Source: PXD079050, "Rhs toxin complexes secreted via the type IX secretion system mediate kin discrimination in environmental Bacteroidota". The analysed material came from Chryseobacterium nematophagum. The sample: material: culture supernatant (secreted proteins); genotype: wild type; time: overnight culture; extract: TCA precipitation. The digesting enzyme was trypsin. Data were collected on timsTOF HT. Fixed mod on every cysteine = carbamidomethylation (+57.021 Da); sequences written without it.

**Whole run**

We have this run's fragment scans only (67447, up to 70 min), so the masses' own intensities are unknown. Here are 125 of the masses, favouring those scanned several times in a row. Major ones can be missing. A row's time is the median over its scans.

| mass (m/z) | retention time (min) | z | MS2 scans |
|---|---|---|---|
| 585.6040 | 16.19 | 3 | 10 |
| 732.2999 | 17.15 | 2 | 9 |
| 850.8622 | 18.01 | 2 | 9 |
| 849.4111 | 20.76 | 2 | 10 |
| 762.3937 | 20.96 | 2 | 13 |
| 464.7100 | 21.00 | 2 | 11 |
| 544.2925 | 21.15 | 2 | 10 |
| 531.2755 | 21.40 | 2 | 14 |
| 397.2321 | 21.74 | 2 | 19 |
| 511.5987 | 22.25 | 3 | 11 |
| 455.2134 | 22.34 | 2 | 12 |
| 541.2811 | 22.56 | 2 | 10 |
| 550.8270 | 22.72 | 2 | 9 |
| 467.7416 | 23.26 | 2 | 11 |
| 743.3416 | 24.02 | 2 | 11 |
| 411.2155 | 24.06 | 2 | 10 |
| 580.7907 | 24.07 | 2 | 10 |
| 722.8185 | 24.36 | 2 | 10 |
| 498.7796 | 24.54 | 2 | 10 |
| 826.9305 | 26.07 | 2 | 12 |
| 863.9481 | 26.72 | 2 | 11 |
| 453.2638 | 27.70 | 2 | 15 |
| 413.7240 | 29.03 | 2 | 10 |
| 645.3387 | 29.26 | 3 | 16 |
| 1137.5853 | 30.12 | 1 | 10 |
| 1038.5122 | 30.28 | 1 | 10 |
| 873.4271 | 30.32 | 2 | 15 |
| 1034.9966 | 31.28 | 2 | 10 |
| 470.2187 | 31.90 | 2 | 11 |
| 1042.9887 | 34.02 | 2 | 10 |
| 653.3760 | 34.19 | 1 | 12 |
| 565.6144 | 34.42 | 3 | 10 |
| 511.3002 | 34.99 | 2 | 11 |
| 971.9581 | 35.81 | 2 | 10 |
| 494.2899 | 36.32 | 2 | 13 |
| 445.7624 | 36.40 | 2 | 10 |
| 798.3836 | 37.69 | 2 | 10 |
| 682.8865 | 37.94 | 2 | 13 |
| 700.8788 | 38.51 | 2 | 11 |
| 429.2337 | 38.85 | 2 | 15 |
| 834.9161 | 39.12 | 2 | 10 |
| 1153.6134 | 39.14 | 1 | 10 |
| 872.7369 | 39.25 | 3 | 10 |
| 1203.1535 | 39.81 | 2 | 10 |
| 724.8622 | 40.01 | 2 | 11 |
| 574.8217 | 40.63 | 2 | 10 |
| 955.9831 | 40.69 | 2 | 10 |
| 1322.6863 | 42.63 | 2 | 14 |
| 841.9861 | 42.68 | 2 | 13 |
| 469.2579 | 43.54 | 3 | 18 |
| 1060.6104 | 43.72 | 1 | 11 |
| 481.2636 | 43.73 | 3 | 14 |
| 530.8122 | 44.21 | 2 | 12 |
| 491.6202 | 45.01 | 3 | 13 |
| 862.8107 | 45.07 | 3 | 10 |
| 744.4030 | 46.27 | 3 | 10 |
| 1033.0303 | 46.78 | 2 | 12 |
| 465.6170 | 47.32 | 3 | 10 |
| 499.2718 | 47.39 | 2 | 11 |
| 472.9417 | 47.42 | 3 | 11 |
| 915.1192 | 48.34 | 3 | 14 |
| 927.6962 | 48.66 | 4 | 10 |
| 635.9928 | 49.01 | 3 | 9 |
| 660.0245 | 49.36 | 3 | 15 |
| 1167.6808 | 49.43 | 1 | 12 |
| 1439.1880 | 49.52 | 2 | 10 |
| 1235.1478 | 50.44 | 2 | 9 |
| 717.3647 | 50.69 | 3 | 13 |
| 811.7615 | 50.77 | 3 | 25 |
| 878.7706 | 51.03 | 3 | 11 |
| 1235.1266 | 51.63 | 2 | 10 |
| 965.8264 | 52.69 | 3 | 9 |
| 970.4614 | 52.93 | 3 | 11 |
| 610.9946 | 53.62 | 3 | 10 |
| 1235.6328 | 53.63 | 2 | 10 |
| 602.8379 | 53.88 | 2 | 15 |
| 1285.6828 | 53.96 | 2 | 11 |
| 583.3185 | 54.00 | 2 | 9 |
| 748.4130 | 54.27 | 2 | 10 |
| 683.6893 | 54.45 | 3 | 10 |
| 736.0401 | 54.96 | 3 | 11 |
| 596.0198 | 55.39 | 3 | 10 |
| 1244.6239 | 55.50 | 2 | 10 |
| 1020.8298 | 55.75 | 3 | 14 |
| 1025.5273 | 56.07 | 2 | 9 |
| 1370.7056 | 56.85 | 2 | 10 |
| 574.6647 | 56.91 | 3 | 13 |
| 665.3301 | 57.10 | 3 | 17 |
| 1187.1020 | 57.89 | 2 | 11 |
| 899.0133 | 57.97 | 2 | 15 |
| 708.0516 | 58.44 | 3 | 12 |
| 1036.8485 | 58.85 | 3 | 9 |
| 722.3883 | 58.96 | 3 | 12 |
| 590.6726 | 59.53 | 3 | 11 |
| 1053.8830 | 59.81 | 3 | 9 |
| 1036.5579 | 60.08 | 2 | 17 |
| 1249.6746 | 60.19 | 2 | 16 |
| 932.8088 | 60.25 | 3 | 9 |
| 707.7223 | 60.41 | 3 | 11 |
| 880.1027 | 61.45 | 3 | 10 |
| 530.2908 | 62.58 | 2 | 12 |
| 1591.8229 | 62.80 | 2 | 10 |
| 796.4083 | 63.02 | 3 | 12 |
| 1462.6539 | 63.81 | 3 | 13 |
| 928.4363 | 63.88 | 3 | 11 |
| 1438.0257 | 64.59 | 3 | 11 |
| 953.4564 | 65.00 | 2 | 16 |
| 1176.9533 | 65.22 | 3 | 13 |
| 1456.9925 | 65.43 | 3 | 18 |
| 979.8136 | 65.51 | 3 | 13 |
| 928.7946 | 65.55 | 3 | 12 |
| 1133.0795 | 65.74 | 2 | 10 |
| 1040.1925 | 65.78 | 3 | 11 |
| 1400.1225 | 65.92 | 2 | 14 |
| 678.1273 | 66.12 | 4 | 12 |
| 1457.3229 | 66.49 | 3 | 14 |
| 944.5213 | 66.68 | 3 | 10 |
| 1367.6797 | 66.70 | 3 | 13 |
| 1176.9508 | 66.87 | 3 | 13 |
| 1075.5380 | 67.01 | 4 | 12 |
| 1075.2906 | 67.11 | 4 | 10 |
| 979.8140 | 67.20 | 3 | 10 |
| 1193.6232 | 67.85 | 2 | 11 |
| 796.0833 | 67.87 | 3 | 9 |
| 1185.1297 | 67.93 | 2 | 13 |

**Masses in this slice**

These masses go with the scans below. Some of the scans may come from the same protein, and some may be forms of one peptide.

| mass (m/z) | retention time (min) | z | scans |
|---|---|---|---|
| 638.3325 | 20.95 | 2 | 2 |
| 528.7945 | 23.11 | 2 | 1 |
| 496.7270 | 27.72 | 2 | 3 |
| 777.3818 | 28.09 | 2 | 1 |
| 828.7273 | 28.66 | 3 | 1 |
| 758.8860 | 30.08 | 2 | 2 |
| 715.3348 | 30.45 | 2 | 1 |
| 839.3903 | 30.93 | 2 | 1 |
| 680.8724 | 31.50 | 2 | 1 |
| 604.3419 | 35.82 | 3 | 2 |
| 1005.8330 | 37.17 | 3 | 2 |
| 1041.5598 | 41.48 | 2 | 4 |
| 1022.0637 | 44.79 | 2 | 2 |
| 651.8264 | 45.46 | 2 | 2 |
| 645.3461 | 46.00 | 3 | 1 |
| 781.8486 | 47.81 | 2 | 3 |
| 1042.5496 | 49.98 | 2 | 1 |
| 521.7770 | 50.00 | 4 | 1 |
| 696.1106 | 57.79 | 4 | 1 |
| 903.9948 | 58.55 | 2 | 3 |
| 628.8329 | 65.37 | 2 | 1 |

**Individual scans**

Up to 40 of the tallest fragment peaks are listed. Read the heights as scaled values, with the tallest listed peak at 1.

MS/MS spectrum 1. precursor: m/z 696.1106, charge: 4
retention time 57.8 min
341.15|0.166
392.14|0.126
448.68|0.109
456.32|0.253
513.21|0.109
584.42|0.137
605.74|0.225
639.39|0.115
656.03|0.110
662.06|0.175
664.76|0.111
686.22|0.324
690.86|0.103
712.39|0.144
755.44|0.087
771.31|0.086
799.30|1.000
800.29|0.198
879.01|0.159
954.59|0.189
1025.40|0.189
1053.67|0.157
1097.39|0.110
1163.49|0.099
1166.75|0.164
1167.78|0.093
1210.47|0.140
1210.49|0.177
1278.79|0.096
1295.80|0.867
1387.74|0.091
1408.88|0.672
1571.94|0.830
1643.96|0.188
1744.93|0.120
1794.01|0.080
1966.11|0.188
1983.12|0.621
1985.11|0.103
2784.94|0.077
Labelled peaks: 456.32 -> y4; 584.42 -> y5; 954.59 -> y8; 1053.67 -> y9; 1166.75 -> y10; 1295.80 -> y11; 1408.88 -> y12; 1571.94 -> y13; 879.01 -> y15++; 1983.12 -> y17; 686.22 -> b6; 799.30 -> b7; 448.68 -> b8++; 1025.40 -> b9; 513.21 -> b9++; 1210.47 -> b11; 605.74 -> b11++; 639.39 -> y11-H2O++; 1966.11 -> y17-NH3; 771.31 -> a7; 341.15 -> int. PEN
Interpretation: GCSDHEIPENAYIELVEQLKPIVK (prob. 99%)

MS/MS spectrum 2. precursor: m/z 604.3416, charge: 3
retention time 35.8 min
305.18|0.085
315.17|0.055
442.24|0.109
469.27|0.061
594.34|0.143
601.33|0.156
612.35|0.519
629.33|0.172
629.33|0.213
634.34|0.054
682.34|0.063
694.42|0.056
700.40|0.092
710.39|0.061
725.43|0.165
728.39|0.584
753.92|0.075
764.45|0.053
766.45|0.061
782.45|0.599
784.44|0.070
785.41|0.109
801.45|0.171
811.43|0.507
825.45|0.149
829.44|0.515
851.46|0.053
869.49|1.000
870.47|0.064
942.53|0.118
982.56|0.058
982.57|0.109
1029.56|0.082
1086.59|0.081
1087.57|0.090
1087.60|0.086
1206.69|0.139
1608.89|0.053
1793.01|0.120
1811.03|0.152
Labelled peaks: 305.18 -> y3; 442.24 -> y4; 612.35 -> y6; 725.43 -> y7; 782.45 -> y8; 869.49 -> y9; 982.57 -> y10; 629.33 -> b5; 315.17 -> b5++; 728.39 -> b6; 829.44 -> b7; 942.53 -> b8; 1029.56 -> b9; 1086.59 -> b10; 753.92 -> b14++; 594.34 -> y6-H2O; 764.45 -> y8-H2O; 851.46 -> y9-H2O; 710.39 -> b6-H2O; 811.43 -> b7-H2O; 601.33 -> a5; 700.40 -> a6; 801.45 -> a7; 1087.60 -> b10 M+1
Interpretation: TLREEVTLSGIGLHTGK (prob. 99%)

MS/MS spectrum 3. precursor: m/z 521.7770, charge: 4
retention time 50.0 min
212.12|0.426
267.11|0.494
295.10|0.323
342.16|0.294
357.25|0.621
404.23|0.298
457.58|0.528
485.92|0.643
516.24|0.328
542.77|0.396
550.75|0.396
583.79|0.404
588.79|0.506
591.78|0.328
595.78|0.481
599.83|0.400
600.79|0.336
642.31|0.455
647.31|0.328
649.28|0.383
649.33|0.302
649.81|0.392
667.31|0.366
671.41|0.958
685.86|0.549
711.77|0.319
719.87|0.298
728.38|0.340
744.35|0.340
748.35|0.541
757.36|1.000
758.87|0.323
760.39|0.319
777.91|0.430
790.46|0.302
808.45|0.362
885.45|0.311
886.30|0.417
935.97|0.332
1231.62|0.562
Labelled peaks: 357.25 -> y3; 671.41 -> y6; 808.45 -> y7; 1231.62 -> y10; 728.38 -> y12++; 485.92 -> y12+++; 777.91 -> y13++; 790.46 -> y7-H2O
Interpretation: TITDVVSHEFFHTVNPLK (prob. 90%)

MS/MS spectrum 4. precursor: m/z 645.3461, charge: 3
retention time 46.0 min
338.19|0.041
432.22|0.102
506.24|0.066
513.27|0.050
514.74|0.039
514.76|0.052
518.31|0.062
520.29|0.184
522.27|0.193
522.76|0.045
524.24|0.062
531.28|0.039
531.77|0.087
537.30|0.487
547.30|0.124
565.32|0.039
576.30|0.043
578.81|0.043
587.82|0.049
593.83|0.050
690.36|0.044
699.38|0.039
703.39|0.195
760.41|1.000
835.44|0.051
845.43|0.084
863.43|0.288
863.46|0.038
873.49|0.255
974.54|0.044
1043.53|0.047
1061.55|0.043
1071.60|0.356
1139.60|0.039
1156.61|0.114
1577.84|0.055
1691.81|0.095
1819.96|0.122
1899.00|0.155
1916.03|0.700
Labelled peaks: 547.30 -> y4; 703.39 -> y6; 760.41 -> y7; 873.49 -> y8; 974.54 -> y9; 1071.60 -> y10; 338.19 -> b3; 863.43 -> b8; 432.22 -> b8++; 1061.55 -> b10; 531.28 -> b10++; 587.82 -> b11++; 690.36 -> y13-NH3++; 520.29 -> b5-H2O; 845.43 -> b8-H2O; 1043.53 -> b10-H2O; 522.27 -> b10-H2O++; 522.76 -> b10-NH3++; 1156.61 -> b11-H2O; 578.81 -> b11-H2O++; 835.44 -> a8; 524.24 -> int. PNNPT
Interpretation: SHLSIPNNPTLGGVLQMR (prob. 90%)

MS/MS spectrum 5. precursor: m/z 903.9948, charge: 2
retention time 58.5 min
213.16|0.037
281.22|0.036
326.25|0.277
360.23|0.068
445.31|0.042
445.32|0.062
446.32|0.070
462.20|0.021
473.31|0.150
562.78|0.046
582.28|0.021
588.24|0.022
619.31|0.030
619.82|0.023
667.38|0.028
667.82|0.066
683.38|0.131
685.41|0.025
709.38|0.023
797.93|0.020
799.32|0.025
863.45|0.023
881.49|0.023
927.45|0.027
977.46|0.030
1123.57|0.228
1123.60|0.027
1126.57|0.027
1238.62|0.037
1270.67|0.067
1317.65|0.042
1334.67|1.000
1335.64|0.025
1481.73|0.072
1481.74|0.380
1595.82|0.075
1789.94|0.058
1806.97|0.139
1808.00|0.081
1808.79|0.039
Labelled peaks: none
Interpretation: no peptide assigned

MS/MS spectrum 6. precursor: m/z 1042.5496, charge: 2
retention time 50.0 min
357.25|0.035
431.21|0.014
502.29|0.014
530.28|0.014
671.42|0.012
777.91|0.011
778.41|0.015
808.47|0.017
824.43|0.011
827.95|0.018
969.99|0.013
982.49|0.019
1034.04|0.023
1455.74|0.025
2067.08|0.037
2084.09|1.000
The same neutral mass as scan 3, at another charge and at about the same time. Recurring here: scan 3's y3, y7 and y13++.
Labelled peaks: 357.25 -> y3; 808.47 -> y7; 1455.74 -> y12; 777.91 -> y13++; 431.21 -> b4; 530.28 -> b5; 982.49 -> b9; 502.29 -> a5; 1034.04 -> parent-NH3++; 2084.09 -> parent; 778.41 -> y13++ M+1
Interpretation: TITDVVSHEFFHTVNPLK (prob. 90%)

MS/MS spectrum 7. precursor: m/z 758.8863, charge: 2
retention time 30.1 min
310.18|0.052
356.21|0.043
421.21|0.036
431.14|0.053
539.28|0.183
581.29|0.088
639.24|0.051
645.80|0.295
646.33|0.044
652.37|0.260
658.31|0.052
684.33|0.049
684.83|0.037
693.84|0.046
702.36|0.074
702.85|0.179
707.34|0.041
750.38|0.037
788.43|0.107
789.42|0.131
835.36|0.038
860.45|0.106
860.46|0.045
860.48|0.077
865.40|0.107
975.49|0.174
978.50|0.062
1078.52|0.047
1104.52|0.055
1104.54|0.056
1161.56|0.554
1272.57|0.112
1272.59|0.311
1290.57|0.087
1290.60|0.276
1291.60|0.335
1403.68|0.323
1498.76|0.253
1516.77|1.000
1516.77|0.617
Labelled peaks: 310.18 -> y2; 539.28 -> y4; 652.37 -> y5; 789.42 -> y6; 860.46 -> y7; 975.49 -> y8; 1104.52 -> y9; 1161.56 -> y10; 1290.60 -> y11; 645.80 -> y11++; 1403.68 -> y12; 702.36 -> y12++; 356.21 -> b3; 865.40 -> b8; 978.50 -> b9; 421.21 -> y3-NH3; 1272.59 -> y11-H2O; 693.84 -> y12-NH3++; 750.38 -> parent-NH3++; 1516.77 -> parent; 1291.60 -> y11 M+1
Interpretation: LLEGEDAHLTQYK (prob. 99%)

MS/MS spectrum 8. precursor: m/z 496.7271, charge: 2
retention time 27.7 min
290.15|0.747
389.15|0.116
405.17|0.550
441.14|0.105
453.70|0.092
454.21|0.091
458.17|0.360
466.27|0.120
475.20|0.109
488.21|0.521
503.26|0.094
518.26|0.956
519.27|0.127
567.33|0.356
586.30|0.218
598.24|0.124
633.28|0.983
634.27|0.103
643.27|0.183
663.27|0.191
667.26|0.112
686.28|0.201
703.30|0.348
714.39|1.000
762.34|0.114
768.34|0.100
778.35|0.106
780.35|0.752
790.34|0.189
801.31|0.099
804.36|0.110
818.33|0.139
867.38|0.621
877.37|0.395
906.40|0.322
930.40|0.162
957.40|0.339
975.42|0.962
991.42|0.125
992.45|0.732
Labelled peaks: none
Interpretation: unassigned

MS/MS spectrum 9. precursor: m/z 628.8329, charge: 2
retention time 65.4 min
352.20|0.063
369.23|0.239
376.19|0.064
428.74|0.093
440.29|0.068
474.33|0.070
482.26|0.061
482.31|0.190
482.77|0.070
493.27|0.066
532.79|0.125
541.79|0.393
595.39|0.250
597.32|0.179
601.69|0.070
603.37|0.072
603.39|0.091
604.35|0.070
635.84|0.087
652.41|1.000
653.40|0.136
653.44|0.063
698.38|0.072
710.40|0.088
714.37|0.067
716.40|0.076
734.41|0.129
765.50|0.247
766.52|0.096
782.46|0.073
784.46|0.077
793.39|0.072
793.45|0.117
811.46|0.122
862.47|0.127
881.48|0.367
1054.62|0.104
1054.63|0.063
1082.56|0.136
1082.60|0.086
Labelled peaks: 474.33 -> y4; 603.37 -> y5; 734.41 -> y6; 881.48 -> y7; 376.19 -> b3; 716.40 -> y6-H2O
Interpretation: DFLFMETILK (prob. 90%)

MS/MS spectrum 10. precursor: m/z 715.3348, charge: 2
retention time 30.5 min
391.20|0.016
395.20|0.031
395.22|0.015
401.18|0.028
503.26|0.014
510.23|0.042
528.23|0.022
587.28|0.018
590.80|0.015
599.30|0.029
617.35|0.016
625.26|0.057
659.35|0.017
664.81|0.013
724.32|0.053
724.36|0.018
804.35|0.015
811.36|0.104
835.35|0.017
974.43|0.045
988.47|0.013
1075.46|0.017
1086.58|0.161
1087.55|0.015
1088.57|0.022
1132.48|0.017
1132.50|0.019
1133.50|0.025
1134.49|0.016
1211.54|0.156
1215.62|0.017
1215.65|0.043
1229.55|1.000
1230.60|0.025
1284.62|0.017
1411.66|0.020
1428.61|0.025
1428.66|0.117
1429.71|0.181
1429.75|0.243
Labelled peaks: 395.20 -> y3; 510.23 -> y4; 625.26 -> y5; 724.32 -> y6; 811.36 -> y7; 974.43 -> y8; 1132.50 -> y10; 1229.55 -> y11; 664.81 -> y12++; 1211.54 -> y11-H2O; 1133.50 -> y10 M+1
Interpretation: TVPGTYSVDDYGR (prob. 99%)

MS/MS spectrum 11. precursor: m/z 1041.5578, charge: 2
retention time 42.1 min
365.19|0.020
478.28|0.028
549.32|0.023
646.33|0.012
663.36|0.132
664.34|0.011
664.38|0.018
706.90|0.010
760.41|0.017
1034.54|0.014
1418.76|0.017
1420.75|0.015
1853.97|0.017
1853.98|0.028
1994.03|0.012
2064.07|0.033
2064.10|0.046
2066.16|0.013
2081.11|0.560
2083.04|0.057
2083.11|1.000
Labelled peaks: none
Interpretation: no peptide assigned
Some peaks fit a peptide that may have been co-isolated: VQHIANPPADGSSIAYTLVK, charge 2, m/z 1041.06; its peaks: 365.19 -> b3; 478.28 -> b4; 663.36 -> b6; 760.41 -> b7; 1418.76 -> y14; 1853.98 -> y18

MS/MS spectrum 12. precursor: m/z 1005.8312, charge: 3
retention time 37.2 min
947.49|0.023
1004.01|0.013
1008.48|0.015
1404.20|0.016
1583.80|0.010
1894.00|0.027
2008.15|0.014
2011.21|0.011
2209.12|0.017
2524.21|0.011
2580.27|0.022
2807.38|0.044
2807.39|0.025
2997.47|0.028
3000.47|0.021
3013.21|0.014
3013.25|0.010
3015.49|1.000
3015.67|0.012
Labelled peaks: 1583.80 -> y14; 1894.00 -> y17; 947.49 -> y17++; 2209.12 -> y20; 2580.27 -> y24; 2807.38 -> y26; 1404.20 -> y26++; 1004.01 -> b20++; 3015.49 -> parent
Interpretation: AHNLGANESLDPNVPVAGIHGDKYQWGR (prob. 60%); or other (prob. 40%)

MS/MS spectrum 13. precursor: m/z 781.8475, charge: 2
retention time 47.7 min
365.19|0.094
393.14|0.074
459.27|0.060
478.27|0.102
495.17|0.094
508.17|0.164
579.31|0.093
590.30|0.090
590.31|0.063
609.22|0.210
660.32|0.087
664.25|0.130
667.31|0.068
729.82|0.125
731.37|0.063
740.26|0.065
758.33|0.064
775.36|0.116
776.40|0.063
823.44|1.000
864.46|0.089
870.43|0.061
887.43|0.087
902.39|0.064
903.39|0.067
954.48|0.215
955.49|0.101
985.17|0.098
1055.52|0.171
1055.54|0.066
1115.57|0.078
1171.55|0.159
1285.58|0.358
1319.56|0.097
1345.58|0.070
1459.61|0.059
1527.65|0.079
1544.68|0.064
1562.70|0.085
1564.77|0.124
Labelled peaks: 365.19 -> y3; 478.27 -> y4; 579.31 -> y5; 823.44 -> y7; 954.48 -> y8; 1055.52 -> y9; 1285.58 -> y11; 393.14 -> b3; 508.17 -> b4; 609.22 -> b5; 740.26 -> b6; 1562.70 -> parent
Interpretation: NYDDTMPFTIMSK (prob. 99%)

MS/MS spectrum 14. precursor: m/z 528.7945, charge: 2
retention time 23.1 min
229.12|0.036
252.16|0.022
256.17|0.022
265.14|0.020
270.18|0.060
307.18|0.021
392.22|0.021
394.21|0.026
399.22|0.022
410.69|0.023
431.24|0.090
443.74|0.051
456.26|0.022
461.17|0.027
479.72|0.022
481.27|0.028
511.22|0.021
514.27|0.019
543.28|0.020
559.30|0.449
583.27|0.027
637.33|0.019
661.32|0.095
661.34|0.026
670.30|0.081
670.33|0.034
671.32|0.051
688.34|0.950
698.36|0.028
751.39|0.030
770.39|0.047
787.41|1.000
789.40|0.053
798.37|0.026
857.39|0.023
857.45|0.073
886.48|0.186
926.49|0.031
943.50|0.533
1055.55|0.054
Labelled peaks: 431.24 -> y4; 559.30 -> y5; 688.34 -> y6; 787.41 -> y7; 394.21 -> y7++; 886.48 -> y8; 443.74 -> y8++; 943.50 -> y9; 270.18 -> b3; 670.33 -> y6-H2O; 770.39 -> y7-NH3; 229.12 -> int. VE; 256.17 -> int. GVV
Interpretation: IGVVEQNAAR (prob. 99%)

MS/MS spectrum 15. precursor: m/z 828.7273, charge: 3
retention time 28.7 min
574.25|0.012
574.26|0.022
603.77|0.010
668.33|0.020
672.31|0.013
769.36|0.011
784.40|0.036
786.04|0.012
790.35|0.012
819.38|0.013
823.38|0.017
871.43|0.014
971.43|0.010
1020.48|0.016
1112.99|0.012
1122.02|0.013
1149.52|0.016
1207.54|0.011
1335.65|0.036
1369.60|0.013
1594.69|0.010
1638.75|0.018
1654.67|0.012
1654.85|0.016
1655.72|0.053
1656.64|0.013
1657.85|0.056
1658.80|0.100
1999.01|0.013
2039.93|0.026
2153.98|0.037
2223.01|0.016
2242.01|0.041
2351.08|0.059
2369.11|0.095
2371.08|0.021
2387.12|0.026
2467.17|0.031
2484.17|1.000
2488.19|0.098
Labelled peaks: 1335.65 -> y12; 668.33 -> y12++; 574.25 -> b5; 784.40 -> b7; 871.43 -> b8; 1149.52 -> b10; 603.77 -> b11++; 1369.60 -> b12; 2039.93 -> b18; 1020.48 -> b18++; 2153.98 -> b19; 2369.11 -> b21; 2223.01 -> b20-H2O; 2351.08 -> b21-H2O; 2484.17 -> parent
Interpretation: SSDRQPISYDGYVDKNDVNSKP (prob. 90%)

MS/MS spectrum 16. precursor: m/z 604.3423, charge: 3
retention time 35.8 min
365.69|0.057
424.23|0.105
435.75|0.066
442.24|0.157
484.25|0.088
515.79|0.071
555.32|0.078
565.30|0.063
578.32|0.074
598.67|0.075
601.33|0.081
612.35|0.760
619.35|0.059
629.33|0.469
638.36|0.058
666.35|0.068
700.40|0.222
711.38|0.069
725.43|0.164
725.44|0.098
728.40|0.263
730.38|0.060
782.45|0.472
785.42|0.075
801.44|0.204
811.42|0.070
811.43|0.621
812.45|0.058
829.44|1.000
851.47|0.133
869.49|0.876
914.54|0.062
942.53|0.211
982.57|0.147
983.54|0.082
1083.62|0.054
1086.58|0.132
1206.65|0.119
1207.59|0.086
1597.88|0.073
The same precursor as scan 2 and at about the same time. The peaks in common include scan 2's b8, b10, y4, y6, y7, y8, y9 and y10.
Labelled peaks: 442.24 -> y4; 555.32 -> y5; 612.35 -> y6; 725.43 -> y7; 782.45 -> y8; 869.49 -> y9; 982.57 -> y10; 1083.62 -> y11; 629.33 -> b5; 728.40 -> b6; 829.44 -> b7; 942.53 -> b8; 1086.58 -> b10; 424.23 -> y4-H2O; 851.47 -> y9-H2O; 811.43 -> b7-H2O; 601.33 -> a5; 700.40 -> a6; 801.44 -> a7; 914.54 -> a8; 598.67 -> parent-NH3+++
Interpretation: TLREEVTLSGIGLHTGK (prob. 99%)

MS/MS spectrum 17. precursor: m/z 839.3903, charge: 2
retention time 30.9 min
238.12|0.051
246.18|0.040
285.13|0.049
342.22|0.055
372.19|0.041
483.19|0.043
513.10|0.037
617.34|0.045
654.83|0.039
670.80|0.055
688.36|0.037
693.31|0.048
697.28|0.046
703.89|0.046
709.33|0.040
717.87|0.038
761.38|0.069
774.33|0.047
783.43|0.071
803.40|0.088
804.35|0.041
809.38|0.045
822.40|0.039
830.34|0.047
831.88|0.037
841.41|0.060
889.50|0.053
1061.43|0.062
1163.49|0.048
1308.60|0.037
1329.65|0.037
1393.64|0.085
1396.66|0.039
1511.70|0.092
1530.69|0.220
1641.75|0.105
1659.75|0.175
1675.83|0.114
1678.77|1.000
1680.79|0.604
Labelled peaks: 617.34 -> y5; 803.40 -> y7; 1393.64 -> y12; 1530.69 -> y13; 285.13 -> b2; 1061.43 -> b9
Interpretation: FHSECITGEVFHSK (prob. 90%)

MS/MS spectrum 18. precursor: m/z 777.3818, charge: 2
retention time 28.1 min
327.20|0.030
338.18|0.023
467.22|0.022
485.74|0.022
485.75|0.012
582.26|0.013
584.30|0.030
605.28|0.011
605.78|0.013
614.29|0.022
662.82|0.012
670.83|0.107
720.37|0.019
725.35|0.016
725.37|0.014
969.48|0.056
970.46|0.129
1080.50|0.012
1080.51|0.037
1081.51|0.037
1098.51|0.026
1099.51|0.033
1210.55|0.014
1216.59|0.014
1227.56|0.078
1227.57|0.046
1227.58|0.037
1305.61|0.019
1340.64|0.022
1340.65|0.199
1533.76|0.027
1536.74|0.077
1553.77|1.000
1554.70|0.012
Labelled peaks: 338.18 -> y2; 467.22 -> y3; 582.26 -> y4; 970.46 -> y7; 485.74 -> y7++; 1099.51 -> y8; 1227.57 -> y9; 614.29 -> y9++; 1340.65 -> y10; 670.83 -> y10++; 720.37 -> y11++; 327.20 -> b3; 584.30 -> b5; 1216.59 -> b10; 1081.51 -> y8-H2O; 1210.55 -> y9-NH3; 605.28 -> y9-H2O++; 605.78 -> y9-NH3++; 1553.77 -> parent
Interpretation: NVLQEPYKDQ(+0.98)YR (prob. 99%)

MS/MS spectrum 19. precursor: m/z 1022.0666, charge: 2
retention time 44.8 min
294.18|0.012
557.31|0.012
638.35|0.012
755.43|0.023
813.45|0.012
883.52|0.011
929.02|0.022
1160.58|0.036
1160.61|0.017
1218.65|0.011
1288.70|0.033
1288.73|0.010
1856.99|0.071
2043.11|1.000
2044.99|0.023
Labelled peaks: 813.45 -> y7; 1160.58 -> y10; 1288.70 -> y11; 1856.99 -> y17; 929.02 -> y17++; 755.43 -> b8; 883.52 -> b9; 638.35 -> b7-H2O; 2043.11 -> parent
Interpretation: SVPTISAVKPYSPLELEGR (prob. 60%); or other (prob. 40%)

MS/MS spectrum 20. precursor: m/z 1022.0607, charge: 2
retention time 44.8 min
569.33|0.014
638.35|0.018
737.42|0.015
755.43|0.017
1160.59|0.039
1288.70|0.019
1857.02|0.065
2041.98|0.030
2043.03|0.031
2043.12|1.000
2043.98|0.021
Labelled peaks: 1160.59 -> y10; 1288.70 -> y11; 1857.02 -> y17; 755.43 -> b8; 638.35 -> b7-H2O; 737.42 -> b8-H2O; 2043.12 -> parent
Interpretation: SVPTISAVKPYSPLELEGR (prob. 60%); or other (prob. 40%)

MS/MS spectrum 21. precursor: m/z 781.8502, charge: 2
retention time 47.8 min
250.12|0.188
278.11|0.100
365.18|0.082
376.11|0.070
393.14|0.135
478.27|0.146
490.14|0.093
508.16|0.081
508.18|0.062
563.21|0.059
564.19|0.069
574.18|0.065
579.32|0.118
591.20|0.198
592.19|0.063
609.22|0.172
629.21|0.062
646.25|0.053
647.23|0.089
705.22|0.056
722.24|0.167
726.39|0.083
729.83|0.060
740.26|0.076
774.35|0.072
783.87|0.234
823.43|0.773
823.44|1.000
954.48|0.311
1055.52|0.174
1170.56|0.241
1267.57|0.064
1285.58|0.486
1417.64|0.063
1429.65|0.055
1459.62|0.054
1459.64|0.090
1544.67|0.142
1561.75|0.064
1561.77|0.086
Same precursor as scan 13 and at about the same time. Recurring here: that scan's b6, y3, y4, y5, y7, y8, y9 and y11.
Labelled peaks: 365.18 -> y3; 478.27 -> y4; 579.32 -> y5; 726.39 -> y6; 823.44 -> y7; 954.48 -> y8; 1055.52 -> y9; 1170.56 -> y10; 1285.58 -> y11; 278.11 -> b2; 393.14 -> b3; 508.16 -> b4; 609.22 -> b5; 740.26 -> b6; 1267.57 -> y11-H2O; 376.11 -> b3-NH3; 591.20 -> b5-H2O; 592.19 -> b5-NH3; 722.24 -> b6-H2O; 250.12 -> a2
Interpretation: NYDDTMPFTIMSK (prob. 99%)

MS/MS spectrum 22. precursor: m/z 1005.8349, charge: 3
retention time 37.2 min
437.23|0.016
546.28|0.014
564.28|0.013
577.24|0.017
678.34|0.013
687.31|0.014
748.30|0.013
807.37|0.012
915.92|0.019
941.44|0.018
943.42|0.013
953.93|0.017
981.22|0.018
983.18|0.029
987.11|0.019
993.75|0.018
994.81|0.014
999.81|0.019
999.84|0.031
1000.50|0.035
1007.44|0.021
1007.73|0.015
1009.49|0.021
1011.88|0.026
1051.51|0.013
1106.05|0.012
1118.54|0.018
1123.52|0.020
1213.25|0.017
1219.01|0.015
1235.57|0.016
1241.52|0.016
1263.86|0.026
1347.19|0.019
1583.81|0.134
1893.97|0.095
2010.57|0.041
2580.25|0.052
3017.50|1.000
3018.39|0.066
Labelled peaks: 546.28 -> y4; 1009.49 -> y8; 1583.81 -> y14; 1893.97 -> y17; 2580.25 -> y24; 1347.19 -> y25++; 564.28 -> b6; 678.34 -> b7; 807.37 -> b8; 999.84 -> parent-H2O+++
Interpretation: AHNLGANESLDPNVPVAGIHGDKYQWGR (prob. 90%)

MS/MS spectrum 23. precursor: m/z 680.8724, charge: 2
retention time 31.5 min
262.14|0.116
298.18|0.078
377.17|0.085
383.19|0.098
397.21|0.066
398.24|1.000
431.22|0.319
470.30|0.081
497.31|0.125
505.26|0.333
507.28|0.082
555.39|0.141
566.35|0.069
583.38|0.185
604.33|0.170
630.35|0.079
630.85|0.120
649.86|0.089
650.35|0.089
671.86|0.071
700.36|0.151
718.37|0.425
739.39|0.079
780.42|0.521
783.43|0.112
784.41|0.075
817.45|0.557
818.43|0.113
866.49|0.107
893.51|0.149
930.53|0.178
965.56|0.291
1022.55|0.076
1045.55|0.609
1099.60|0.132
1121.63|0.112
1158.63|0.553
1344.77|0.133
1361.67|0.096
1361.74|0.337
Labelled peaks: 262.14 -> y2; 377.17 -> y3; 505.26 -> y4; 604.33 -> y5; 718.37 -> y6; 817.45 -> y7; 930.53 -> y8; 1045.55 -> y9; 1158.63 -> y10; 630.35 -> y11++; 431.22 -> b4; 1099.60 -> b10; 700.36 -> y6-H2O; 298.18 -> b3-H2O; 739.39 -> b7-H2O; 671.86 -> parent-H2O++; 630.85 -> y11++ M+1
Interpretation: TTIDLVNVKDDK (prob. 99%)

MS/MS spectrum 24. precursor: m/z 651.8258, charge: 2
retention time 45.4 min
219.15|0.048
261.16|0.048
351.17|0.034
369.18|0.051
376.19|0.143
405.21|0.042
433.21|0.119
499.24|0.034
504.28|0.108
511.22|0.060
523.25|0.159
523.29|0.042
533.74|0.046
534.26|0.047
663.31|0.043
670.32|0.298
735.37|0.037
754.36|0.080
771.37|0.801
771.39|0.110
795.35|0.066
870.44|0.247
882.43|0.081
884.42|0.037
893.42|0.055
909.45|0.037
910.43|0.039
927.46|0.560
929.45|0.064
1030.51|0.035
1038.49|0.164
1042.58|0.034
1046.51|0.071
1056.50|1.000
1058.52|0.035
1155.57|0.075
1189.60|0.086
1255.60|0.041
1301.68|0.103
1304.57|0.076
Labelled peaks: 261.16 -> y2; 523.25 -> y4; 670.32 -> y5; 771.37 -> y6; 870.44 -> y7; 1056.50 -> y9; 1155.57 -> y10; 376.19 -> b3; 433.21 -> b4; 927.46 -> b8; 910.43 -> y8-NH3; 1038.49 -> y9-H2O; 909.45 -> b8-H2O; 219.15 -> a2; 405.21 -> a4; 511.22 -> int. TFFD
Interpretation: FVEGVTFFDNK (prob. 99%)

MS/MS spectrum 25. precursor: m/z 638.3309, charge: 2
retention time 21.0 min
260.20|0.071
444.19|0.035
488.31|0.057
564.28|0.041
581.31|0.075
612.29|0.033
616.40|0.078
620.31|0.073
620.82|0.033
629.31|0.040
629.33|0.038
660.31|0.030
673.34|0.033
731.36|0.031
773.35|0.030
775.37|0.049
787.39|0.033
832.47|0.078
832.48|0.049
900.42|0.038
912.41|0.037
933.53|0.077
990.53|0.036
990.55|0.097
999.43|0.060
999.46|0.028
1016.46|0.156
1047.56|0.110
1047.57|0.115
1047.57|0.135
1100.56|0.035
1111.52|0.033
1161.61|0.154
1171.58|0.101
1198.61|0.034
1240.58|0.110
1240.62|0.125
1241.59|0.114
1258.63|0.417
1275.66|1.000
Labelled peaks: 260.20 -> y2; 488.31 -> y4; 616.40 -> y5; 832.47 -> y7; 933.53 -> y8; 990.55 -> y9; 1047.57 -> y10; 1161.61 -> y11; 581.31 -> y11++; 1016.46 -> b10; 999.43 -> b10-NH3; 1111.52 -> b11-H2O; 629.33 -> parent-H2O++; 1275.66 -> parent
Interpretation: NNGGTSEKIDLK (prob. 99%)

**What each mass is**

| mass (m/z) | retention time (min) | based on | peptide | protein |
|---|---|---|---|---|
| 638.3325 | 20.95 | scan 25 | NNGGTSEKIDLK | Peptidase M61 (A0A3M7LA91) |
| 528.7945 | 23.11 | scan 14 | IGVVEQNAAR | fabZ |
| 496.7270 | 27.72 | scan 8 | not assigned | - |
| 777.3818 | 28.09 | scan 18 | NVLQEPYKDQ(+0.98)YR | Peptidase M61 (A0A3M7LA91) |
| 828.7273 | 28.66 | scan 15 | SSDRQPISYDGYVDKNDVNSKP | DUF4251 domain-containing protein (A0A3M7LGF9) |
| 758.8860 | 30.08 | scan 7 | LLEGEDAHLTQYK | KRT17 of Homo sapiens (or a close relative), a contaminant |
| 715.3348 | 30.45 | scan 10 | TVPGTYSVDDYGR | Peptidase M61 (A0A3M7LA91) |
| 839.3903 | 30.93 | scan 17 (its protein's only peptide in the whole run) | FHSECITGEVFHSK | ribA (rests on one peptide) |
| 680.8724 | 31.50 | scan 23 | TTIDLVNVKDDK | Peptidase M61 (A0A3M7LA91) |
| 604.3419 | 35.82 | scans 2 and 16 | TLREEVTLSGIGLHTGK | fabZ |
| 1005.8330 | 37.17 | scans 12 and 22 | AHNLGANESLDPNVPVAGIHGDKYQWGR | Uncharacterized protein (A0A3M7LGT1) |
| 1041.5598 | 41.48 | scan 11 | not assigned | - |
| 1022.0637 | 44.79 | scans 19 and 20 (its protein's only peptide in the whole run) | SVPTISAVKPYSPLELEGR (uncertain) | ccoN, if the peptide is right (rests on one peptide) |
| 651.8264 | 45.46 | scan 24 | FVEGVTFFDNK | Peptidase M61 (A0A3M7LA91) |
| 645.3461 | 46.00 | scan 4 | SHLSIPNNPTLGGVLQMR | Uncharacterized protein (A0A3M7LGT1) |
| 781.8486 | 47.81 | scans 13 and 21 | NYDDTMPFTIMSK | Peptidase M61 (A0A3M7LA91) |
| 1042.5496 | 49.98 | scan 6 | TITDVVSHEFFHTVNPLK | Peptidase M61 (A0A3M7LA91) |
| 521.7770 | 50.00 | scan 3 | TITDVVSHEFFHTVNPLK | Peptidase M61 (A0A3M7LA91) |
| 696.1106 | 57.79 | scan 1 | GCSDHEIPENAYIELVEQLKPIVK | DUF2480 family protein (A0A3M7L9F6) |
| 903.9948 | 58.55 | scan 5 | not assigned | - |
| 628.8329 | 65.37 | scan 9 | DFLFMETILK | DUF2480 family protein (A0A3M7L9F6) |

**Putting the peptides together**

- Scans 1 and 9: 2 peptides of DUF2480 family protein (D1631_17490, A0A3M7L9F6). These scans cover residues 37-46 and 130-153 of its 169 residues.
- Scans 2, 14 and 16: 2 peptides of Multifunctional fusion protein (fabZ, A0A3M7LD04). These scans cover residues 7-23 and 118-127 of its 465 residues.
- Scans 3, 6, 10, 13, 18, 21, 23, 24 and 25: 7 peptides of Peptidase M61 (D1632_12180, A0A3M7LA91). These scans cover residues 23-34, 56-79, 297-314, 373-397 and 572-583 of its 618 residues.
- Scans 4 and 22: 2 peptides of Uncharacterized protein (D1632_01875, A0A3M7LGT1). These scans cover residues 383-410 and 505-522 of its 573 residues. Scan 12 may belong here too.